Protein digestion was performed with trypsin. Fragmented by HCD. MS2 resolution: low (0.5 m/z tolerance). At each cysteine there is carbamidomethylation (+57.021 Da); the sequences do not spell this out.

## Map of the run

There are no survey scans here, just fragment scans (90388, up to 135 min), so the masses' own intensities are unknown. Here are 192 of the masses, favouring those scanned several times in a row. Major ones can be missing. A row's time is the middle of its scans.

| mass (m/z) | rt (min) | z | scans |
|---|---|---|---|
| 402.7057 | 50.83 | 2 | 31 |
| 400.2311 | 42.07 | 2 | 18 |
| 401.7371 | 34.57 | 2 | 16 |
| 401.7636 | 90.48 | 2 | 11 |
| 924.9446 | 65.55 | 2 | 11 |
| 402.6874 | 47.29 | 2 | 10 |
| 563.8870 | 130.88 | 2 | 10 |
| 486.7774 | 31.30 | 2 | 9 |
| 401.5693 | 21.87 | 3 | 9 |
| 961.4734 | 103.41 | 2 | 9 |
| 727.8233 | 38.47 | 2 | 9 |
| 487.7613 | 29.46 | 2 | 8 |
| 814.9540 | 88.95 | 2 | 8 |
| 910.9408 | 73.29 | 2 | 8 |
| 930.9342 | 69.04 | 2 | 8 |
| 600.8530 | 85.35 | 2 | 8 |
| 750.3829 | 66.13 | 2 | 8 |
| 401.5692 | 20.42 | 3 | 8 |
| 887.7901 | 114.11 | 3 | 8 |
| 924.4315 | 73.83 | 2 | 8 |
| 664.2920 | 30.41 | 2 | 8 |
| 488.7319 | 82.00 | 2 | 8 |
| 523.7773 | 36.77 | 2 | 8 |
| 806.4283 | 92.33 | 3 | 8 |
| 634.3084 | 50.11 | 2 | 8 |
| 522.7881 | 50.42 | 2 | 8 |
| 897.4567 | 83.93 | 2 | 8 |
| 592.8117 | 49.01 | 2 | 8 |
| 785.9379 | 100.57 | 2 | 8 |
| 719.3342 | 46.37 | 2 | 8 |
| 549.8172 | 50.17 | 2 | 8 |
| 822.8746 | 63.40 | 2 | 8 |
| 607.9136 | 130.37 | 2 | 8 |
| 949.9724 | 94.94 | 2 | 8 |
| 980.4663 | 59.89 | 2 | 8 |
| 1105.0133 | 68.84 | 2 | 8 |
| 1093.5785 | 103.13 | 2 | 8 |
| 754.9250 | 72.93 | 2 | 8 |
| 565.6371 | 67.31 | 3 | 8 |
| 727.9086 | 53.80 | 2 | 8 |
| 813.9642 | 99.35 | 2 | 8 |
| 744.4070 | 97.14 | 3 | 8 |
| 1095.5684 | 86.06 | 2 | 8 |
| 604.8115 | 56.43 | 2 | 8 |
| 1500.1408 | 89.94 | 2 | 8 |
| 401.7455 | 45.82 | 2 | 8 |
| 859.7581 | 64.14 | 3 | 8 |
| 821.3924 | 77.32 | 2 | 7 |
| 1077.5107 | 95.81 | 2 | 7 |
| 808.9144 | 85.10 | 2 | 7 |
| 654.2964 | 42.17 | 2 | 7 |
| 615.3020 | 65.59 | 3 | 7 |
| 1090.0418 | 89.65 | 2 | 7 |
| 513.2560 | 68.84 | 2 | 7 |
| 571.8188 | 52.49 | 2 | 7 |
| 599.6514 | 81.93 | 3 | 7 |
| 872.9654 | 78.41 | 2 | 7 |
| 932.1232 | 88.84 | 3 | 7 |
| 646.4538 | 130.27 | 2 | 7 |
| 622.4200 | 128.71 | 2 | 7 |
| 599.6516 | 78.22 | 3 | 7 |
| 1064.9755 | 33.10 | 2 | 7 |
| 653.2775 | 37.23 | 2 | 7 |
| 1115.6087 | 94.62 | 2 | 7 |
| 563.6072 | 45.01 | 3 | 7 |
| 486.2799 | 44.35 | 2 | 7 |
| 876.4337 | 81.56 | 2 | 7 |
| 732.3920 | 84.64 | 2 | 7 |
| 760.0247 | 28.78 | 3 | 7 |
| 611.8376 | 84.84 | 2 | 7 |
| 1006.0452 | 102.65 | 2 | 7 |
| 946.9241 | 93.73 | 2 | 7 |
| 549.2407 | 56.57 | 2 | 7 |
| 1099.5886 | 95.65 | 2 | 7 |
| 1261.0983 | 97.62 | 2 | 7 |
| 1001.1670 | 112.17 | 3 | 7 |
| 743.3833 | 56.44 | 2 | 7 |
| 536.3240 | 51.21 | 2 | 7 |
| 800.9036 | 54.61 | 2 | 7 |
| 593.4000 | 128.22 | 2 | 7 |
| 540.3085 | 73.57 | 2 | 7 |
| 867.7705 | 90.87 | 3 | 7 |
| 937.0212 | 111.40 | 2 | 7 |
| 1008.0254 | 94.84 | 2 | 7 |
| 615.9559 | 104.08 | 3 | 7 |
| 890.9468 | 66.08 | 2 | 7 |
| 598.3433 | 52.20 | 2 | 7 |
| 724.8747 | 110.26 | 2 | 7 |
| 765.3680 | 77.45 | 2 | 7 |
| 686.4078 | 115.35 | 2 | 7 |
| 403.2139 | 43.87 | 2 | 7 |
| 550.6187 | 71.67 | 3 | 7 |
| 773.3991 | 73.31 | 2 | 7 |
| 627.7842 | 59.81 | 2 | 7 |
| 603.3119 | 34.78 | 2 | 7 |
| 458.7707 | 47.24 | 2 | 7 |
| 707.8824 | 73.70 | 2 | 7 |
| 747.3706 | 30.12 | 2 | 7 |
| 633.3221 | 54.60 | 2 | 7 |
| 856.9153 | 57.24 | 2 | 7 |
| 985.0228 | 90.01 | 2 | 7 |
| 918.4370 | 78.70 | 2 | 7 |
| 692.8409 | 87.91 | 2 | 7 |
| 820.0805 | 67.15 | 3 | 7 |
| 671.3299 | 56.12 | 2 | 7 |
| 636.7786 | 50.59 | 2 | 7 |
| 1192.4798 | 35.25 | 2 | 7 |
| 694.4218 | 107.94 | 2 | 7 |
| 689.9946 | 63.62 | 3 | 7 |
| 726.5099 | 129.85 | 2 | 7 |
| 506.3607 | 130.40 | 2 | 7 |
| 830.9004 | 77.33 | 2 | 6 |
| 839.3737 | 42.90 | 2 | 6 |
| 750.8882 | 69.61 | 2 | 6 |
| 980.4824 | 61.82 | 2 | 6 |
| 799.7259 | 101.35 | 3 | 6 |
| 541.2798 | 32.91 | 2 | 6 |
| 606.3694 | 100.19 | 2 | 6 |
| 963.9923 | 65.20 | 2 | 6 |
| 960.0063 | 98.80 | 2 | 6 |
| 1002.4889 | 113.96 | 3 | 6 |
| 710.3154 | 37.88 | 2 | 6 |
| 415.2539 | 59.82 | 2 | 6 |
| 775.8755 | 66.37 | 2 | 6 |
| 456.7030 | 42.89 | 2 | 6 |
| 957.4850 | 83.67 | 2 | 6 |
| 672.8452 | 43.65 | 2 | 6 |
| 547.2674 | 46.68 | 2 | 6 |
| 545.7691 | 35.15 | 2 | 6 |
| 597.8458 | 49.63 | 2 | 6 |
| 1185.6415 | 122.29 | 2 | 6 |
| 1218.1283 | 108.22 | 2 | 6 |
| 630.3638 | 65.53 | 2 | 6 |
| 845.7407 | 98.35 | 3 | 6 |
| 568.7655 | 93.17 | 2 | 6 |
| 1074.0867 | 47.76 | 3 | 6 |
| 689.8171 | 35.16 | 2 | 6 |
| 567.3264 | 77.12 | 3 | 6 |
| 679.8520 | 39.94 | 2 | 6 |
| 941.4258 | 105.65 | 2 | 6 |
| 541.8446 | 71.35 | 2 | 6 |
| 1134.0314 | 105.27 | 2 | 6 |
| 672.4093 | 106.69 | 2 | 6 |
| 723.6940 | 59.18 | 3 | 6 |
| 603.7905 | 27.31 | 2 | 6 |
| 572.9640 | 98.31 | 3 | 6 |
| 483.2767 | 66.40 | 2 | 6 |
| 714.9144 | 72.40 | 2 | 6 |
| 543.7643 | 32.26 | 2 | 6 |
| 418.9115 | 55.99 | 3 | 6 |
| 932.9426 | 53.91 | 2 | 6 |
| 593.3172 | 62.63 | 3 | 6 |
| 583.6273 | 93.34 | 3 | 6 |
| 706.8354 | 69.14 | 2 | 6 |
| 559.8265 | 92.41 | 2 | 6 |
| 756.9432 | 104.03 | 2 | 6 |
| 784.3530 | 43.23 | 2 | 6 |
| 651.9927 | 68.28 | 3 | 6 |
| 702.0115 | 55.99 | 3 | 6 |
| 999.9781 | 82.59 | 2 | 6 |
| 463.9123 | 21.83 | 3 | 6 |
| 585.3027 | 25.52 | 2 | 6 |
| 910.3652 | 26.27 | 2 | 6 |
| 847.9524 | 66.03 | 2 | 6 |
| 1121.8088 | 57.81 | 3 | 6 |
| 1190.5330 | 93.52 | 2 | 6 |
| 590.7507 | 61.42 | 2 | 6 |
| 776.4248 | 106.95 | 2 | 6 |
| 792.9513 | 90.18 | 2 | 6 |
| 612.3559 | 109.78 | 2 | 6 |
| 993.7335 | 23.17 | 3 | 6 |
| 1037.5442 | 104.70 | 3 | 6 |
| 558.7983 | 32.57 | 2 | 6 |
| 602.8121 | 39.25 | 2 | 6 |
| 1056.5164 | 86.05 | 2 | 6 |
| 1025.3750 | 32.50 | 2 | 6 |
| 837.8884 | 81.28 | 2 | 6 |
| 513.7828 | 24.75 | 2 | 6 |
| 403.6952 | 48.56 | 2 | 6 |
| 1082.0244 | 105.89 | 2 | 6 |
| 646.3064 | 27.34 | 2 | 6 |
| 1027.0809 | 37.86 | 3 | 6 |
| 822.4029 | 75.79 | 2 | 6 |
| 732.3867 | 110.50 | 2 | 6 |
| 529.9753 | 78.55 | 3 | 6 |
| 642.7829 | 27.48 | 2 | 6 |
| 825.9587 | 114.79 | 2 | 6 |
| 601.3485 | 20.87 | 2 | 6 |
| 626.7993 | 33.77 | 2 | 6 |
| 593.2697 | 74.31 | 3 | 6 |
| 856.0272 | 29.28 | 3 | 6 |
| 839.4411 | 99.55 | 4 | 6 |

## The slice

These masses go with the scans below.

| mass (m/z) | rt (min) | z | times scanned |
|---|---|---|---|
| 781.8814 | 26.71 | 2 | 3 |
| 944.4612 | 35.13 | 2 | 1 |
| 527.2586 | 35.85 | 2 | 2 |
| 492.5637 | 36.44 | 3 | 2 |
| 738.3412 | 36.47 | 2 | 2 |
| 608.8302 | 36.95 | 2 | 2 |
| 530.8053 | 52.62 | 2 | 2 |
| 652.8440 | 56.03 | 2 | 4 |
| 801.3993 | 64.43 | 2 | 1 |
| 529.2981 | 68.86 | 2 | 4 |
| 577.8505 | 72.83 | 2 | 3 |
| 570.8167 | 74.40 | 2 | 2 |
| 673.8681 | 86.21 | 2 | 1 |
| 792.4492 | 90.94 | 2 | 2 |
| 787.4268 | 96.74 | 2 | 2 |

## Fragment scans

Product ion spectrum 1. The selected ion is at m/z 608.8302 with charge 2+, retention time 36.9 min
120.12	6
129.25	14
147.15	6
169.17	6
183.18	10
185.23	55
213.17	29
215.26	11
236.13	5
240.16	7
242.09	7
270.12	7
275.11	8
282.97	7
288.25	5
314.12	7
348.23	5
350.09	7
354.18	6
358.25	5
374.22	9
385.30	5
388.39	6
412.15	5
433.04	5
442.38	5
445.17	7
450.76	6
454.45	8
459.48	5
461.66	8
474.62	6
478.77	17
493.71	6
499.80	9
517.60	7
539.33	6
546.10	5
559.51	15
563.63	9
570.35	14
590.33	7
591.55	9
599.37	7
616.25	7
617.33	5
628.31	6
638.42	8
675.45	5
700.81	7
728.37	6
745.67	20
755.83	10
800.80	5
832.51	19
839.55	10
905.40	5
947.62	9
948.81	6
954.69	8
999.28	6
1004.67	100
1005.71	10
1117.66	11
Ions assigned:
129.25,y1-H2O
147.15,y1
185.23,a2
213.17,b2
270.12,b3
275.11,y2
385.30,b4
388.39,y3
442.38,y4-NH3
454.45,b5-H2O
459.48,y4
559.51,y11++
570.35,y5-NH3
728.37,y7-NH3
745.67,y7
832.51,y8
947.62,y9
948.81,y9 isotope
1004.67,y10
1005.71,y10 isotope
1117.66,y11
Candidate: VLGDSGTQALQK
Posterior probability: 0.99

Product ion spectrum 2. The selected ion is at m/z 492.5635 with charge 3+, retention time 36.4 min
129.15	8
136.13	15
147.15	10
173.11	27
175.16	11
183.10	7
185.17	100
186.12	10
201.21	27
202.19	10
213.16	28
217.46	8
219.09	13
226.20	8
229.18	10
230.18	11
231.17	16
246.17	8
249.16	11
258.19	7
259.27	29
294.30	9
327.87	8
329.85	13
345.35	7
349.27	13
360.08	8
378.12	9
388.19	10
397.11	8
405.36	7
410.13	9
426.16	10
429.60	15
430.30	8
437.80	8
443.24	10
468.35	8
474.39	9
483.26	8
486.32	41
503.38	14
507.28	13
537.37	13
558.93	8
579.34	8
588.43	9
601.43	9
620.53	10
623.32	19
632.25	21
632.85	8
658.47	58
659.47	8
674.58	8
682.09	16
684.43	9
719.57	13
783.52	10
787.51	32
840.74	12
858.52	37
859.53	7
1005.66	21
Ions assigned:
175.16,y1
185.17,a2
213.16,b2
329.85,y6++
345.35,b6++
349.27,y3
410.13,b7++
468.35,y4-H2O
486.32,y4
503.38,y9++
558.93,y10-H2O++
601.43,y5
632.25,y11++
658.47,y6
659.47,y6 isotope
682.09,y12++
787.51,y7
858.52,y8
859.53,y8 isotope
1005.66,y9
Candidate: IVEEFAEGDHSSR
Posterior probability: 0.99

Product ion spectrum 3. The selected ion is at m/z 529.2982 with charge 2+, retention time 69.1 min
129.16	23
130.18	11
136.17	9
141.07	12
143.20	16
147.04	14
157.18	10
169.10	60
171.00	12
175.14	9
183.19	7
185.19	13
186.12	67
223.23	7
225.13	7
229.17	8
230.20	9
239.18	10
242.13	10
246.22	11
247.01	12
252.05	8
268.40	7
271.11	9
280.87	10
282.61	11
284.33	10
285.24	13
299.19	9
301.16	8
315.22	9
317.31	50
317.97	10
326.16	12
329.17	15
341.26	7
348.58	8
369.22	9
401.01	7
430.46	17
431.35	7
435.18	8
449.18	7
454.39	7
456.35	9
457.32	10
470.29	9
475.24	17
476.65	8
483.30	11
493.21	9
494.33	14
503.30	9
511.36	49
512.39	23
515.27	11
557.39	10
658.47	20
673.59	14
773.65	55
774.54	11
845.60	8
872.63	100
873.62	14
Ions assigned:
129.16,y1-H2O
169.10,b2-NH3
186.12,b2
285.24,b3
299.19,y3-H2O
317.31,y3
430.46,y4
515.27,b5
658.47,y6
773.65,y7
774.54,y7 isotope
872.63,y8
873.62,y8 isotope
Candidate: GQVDDLIGLK
Posterior probability: 0.99

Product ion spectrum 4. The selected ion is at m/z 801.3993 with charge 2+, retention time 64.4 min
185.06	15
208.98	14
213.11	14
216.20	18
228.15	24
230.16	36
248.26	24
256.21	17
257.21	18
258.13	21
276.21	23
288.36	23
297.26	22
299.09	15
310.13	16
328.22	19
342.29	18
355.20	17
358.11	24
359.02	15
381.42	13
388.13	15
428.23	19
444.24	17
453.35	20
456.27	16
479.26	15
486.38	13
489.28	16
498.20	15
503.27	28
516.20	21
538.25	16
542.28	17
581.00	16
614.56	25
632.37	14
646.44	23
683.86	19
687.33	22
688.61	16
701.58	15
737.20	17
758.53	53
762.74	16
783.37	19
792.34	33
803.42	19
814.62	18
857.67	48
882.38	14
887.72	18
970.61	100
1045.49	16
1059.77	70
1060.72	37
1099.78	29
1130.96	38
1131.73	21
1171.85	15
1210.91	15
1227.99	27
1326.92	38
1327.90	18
Ions assigned:
248.26,a2
258.13,b2-H2O
276.21,b2
288.36,y2
486.38,b4-NH3
503.27,b4
614.56,b5-H2O or y10++
632.37,b5
646.44,y5
792.34,precursor-H2O++
970.61,y8
1099.78,y9
1326.92,y11
1327.90,y11 isotope
Candidate: QFVQEPLNQDDLR
Posterior probability: 0.99

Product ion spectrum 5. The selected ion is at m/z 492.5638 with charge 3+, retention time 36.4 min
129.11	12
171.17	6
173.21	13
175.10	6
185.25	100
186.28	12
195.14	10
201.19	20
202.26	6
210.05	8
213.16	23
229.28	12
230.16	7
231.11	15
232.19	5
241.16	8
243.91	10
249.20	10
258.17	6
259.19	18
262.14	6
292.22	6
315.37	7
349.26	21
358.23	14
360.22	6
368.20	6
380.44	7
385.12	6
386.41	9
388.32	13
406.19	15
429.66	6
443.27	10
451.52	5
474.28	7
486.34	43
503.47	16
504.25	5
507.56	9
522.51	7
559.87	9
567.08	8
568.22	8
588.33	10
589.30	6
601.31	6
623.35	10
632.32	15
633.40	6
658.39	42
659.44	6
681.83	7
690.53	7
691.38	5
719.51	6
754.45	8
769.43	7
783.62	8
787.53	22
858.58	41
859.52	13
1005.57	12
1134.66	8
Same precursor as scan 2 and at about the same time. The peaks in common include scan 2's y5, y6, y7, y8, y9, y9++, y11++ and y12++.
Ions assigned:
185.25,a2
195.14,b2-H2O
213.16,b2
243.91,y4++
262.14,y2
349.26,y3
486.34,y4
503.47,y9++
601.31,y5
623.35,y11-H2O++
632.32,y11++
658.39,y6
659.44,y6 isotope
681.83,y12++
769.43,y7-H2O
787.53,y7
858.58,y8
859.52,y8 isotope
1005.57,y9
1134.66,y10
Candidate: IVEEFAEGDHSSR
Posterior probability: 0.99

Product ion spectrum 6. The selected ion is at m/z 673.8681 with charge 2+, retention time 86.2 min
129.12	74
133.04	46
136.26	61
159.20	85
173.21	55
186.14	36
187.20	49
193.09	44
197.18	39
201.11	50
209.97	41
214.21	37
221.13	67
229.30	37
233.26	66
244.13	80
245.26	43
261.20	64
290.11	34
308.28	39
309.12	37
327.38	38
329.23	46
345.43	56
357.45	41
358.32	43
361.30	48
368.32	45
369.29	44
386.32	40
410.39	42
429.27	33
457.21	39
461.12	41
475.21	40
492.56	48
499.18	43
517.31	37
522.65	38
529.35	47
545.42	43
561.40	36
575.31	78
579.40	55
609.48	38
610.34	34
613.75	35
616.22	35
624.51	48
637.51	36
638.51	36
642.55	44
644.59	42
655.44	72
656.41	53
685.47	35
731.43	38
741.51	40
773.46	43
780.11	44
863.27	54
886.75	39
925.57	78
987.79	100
Ions assigned:
136.26,Y immonium
197.18,b2
327.38,y3-H2O
345.43,y3
529.35,y5
624.51,y11++
644.59,y6
773.46,y7
886.75,y8
987.79,y9
Candidate: VPYTLEDLAAVR
Posterior probability: 0.99

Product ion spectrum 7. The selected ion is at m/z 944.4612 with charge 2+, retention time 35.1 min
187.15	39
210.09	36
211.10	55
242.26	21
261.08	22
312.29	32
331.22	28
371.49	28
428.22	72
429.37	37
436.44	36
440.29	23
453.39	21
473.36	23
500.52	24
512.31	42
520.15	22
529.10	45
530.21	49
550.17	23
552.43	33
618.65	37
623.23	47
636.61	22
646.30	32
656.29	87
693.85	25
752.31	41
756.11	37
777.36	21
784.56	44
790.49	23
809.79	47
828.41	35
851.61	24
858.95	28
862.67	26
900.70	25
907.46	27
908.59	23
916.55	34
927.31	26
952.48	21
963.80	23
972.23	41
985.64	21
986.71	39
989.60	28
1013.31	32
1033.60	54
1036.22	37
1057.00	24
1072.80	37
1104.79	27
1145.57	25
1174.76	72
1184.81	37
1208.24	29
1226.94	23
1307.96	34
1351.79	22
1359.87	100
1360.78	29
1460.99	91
Ions assigned:
187.15,b2
331.22,y3
428.22,y4 or b4
512.31,b5-NH3
784.56,b9-NH3
851.61,y18++
986.71,y10
989.60,b11
1174.76,y12
1359.87,y15
1360.78,y15 isotope
1460.99,y16
Candidate: ADLQTGGASTSSGQQAPVGR
Posterior probability: 0.99

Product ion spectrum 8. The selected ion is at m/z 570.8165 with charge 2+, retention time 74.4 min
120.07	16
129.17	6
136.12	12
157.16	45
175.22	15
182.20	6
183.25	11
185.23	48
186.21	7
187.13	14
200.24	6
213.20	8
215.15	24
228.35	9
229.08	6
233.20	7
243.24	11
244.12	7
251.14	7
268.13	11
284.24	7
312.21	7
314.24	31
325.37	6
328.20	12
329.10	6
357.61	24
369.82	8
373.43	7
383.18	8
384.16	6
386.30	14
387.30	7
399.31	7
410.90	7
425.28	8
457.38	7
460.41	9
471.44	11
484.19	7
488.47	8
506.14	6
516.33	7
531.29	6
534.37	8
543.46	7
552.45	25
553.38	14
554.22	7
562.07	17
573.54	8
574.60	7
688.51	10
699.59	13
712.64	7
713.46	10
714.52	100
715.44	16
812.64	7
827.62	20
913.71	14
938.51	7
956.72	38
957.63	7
Ions assigned:
157.16,a2
175.22,y1
185.23,b2
314.24,b3
399.31,a4
471.44,y4-NH3
488.47,y4
562.07,precursor-H2O++
714.52,y6
715.44,y6 isotope
827.62,y7
956.72,y8
957.63,y8 isotope
Candidate: ALELPELAER
Posterior probability: 0.99

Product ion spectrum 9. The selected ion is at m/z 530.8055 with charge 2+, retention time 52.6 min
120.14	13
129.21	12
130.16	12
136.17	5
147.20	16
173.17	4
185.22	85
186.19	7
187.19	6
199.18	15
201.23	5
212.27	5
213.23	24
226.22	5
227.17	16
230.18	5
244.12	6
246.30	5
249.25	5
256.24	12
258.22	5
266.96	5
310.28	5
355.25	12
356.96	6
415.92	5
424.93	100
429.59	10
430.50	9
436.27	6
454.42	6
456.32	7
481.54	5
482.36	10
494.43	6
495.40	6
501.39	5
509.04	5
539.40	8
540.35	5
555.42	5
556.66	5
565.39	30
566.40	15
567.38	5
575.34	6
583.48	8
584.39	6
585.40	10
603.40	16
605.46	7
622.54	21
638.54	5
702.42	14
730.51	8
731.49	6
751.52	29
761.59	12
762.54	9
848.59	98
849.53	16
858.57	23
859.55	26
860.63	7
Ions assigned:
120.14,F immonium
129.21,y1-H2O
147.20,y1
185.22,a2
213.23,b2
246.30,y2
310.28,b3
424.93,y7++
494.43,y4
539.40,a5
567.38,b5
605.46,y5-NH3
622.54,y5
751.52,y6
848.59,y7
849.53,y7 isotope
Candidate: VLPEQTFVK
Posterior probability: 0.99

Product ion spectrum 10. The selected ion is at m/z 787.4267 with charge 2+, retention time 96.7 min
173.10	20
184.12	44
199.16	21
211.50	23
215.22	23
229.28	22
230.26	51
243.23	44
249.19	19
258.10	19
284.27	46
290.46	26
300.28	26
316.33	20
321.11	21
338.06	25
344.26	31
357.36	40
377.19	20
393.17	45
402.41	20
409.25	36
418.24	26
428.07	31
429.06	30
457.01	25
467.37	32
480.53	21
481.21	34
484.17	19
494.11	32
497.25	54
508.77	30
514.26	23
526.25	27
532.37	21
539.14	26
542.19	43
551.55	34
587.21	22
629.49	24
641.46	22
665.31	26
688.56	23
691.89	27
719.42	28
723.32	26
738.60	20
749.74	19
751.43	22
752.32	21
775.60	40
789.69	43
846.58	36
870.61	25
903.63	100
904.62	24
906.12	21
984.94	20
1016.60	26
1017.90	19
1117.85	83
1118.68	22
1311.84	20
Ions assigned:
215.22,a2
243.23,b2
789.69,y7
846.58,y8
903.63,y9
904.62,y9 isotope
1016.60,y10
1117.85,y11
1118.68,y11 isotope
Candidate: LEDVTLGGPVFDLAK
Posterior probability: 0.90

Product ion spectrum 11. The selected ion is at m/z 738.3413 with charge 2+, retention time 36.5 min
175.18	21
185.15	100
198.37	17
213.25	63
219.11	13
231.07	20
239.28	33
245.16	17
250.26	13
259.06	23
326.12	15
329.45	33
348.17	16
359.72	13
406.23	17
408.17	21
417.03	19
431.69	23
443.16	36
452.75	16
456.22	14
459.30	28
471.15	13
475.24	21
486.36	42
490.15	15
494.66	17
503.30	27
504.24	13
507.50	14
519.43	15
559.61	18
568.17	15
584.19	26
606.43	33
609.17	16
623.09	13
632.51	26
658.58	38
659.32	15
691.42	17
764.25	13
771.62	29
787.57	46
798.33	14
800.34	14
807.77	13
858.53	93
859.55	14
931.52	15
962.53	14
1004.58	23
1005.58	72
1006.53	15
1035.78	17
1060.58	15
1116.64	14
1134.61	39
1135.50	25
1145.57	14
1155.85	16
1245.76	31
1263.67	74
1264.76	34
The same neutral mass as scan 2, at another charge and at about the same time. Recurring here: that scan's y1, y4, y6, y7, y8, y9, y9++ and y11++.
Ions assigned:
175.18,y1
185.15,a2
213.25,b2
486.36,y4
503.30,y9++
568.17,y10++
632.51,y11++
658.58,y6
787.57,y7
858.53,y8
859.55,y8 isotope
1005.58,y9
1006.53,y9 isotope
1116.64,y10-H2O
1134.61,y10
1135.50,y10 isotope
1263.67,y11
1264.76,y11 isotope
Candidate: IVEEFAEGDHSSR
Posterior probability: 0.99

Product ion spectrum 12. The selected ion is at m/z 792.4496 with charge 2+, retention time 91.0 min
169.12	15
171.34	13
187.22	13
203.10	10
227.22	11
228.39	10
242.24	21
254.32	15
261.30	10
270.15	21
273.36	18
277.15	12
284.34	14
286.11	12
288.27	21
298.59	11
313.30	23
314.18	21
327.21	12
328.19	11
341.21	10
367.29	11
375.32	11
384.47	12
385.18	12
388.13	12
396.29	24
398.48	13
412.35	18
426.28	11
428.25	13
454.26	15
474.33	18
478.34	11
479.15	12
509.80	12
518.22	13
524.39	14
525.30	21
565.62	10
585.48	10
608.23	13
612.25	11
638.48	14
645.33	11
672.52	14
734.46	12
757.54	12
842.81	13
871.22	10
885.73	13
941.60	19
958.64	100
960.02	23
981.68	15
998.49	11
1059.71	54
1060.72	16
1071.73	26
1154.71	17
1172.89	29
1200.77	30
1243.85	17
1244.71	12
Ions assigned: none
Candidate: not identified

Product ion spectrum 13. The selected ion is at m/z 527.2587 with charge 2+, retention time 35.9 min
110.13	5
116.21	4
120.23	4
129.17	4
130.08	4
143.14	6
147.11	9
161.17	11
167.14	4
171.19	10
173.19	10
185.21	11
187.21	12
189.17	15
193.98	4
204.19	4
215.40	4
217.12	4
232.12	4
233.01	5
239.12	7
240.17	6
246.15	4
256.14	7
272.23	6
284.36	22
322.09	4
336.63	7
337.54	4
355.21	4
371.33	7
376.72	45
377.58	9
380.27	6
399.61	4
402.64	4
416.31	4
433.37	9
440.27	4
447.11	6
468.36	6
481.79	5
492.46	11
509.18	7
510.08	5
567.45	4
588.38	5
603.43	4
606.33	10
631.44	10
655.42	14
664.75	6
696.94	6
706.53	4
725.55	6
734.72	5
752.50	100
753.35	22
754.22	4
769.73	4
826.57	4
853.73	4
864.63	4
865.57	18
Ions assigned:
147.11,y1
161.17,a2
171.19,b2-H2O
189.17,b2
284.36,b3-H2O
376.72,y6++
433.37,y7++
492.46,y4
655.42,y5
752.50,y6
753.35,y6 isotope
865.57,y7
Candidate: STLPYDTEK
Posterior probability: 0.99

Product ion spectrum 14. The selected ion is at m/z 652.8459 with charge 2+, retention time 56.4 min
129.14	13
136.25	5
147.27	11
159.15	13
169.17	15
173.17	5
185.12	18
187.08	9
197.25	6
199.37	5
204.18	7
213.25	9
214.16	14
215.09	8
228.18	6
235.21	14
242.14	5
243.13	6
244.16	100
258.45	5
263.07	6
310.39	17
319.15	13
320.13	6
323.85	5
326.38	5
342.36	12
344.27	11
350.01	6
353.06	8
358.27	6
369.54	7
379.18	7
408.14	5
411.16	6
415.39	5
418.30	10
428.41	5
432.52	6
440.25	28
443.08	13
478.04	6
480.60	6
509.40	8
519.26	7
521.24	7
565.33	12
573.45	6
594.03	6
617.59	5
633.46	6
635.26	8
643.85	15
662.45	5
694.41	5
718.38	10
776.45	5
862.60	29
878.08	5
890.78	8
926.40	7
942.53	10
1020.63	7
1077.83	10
Ions assigned:
129.14,b2
147.27,y1
187.08,y2-NH3
204.18,y2
228.18,b3
319.15,y3
342.36,b5
415.39,a6
418.30,y4
443.08,b6
565.33,y5
617.59,y13++
643.85,precursor-H2O++
862.60,y8
1020.63,y10
1077.83,y11
Candidate: AGVGGTPTVFVN[+0.9840]GK
Posterior probability: 0.98

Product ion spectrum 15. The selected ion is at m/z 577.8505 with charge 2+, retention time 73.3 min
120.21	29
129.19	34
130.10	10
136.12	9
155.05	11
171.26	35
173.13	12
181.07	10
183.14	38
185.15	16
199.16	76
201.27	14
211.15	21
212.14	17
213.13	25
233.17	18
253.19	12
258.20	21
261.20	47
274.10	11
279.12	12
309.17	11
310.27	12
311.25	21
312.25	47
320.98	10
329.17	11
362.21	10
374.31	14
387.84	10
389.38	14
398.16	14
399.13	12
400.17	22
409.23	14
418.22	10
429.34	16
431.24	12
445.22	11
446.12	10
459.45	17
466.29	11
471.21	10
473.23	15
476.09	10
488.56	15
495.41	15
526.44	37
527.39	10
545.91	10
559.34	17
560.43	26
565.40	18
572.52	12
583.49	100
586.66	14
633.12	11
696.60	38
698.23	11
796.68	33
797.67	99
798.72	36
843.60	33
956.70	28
Ions assigned:
120.21,F immonium
129.19,y1-H2O
171.26,a2
199.16,b2
312.25,b3
429.34,y5
459.45,b4
526.44,y6
527.39,y6 isotope
572.52,b5
583.49,y7
696.60,y8
843.60,y9
956.70,y10
Candidate: VVIFLGPPGAGK
Posterior probability: 0.99

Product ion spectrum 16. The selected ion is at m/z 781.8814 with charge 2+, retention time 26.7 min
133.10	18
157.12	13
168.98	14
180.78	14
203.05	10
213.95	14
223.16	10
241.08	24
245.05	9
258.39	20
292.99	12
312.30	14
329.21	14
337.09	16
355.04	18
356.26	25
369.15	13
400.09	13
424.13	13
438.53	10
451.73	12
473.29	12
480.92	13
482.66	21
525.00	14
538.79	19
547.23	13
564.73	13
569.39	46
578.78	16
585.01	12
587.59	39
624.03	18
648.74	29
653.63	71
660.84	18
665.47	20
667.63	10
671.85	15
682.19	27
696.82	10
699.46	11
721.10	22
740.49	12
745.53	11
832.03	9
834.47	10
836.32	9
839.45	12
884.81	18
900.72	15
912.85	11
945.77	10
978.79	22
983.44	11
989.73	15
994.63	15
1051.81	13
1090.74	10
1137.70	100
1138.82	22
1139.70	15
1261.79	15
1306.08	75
Ions assigned:
258.39,b2
569.39,y11++
653.63,y13++
665.47,y6-NH3
912.85,y8
978.79,b10
1137.70,y11
1138.82,y11 isotope
1306.08,y13
Candidate: EQPAPAGETPNQPAR
Posterior probability: 0.90

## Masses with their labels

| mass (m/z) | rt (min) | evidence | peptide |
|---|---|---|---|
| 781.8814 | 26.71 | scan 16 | EQPAPAGETPNQPAR |
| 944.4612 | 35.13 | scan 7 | ADLQTGGASTSSGQQAPVGR |
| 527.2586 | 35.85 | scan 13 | STLPYDTEK |
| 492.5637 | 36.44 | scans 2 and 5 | IVEEFAEGDHSSR |
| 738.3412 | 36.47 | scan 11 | IVEEFAEGDHSSR |
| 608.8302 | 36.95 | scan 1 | VLGDSGTQALQK |
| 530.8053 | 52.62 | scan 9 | VLPEQTFVK |
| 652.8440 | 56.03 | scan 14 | AGVGGTPTVFVN[+0.9840]GK |
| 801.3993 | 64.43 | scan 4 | QFVQEPLNQDDLR |
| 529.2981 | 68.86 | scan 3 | GQVDDLIGLK |
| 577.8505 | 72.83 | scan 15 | VVIFLGPPGAGK |
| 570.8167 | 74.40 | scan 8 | ALELPELAER |
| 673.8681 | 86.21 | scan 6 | VPYTLEDLAAVR |
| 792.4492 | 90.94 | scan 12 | unknown |
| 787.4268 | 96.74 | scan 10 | LEDVTLGGPVFDLAK |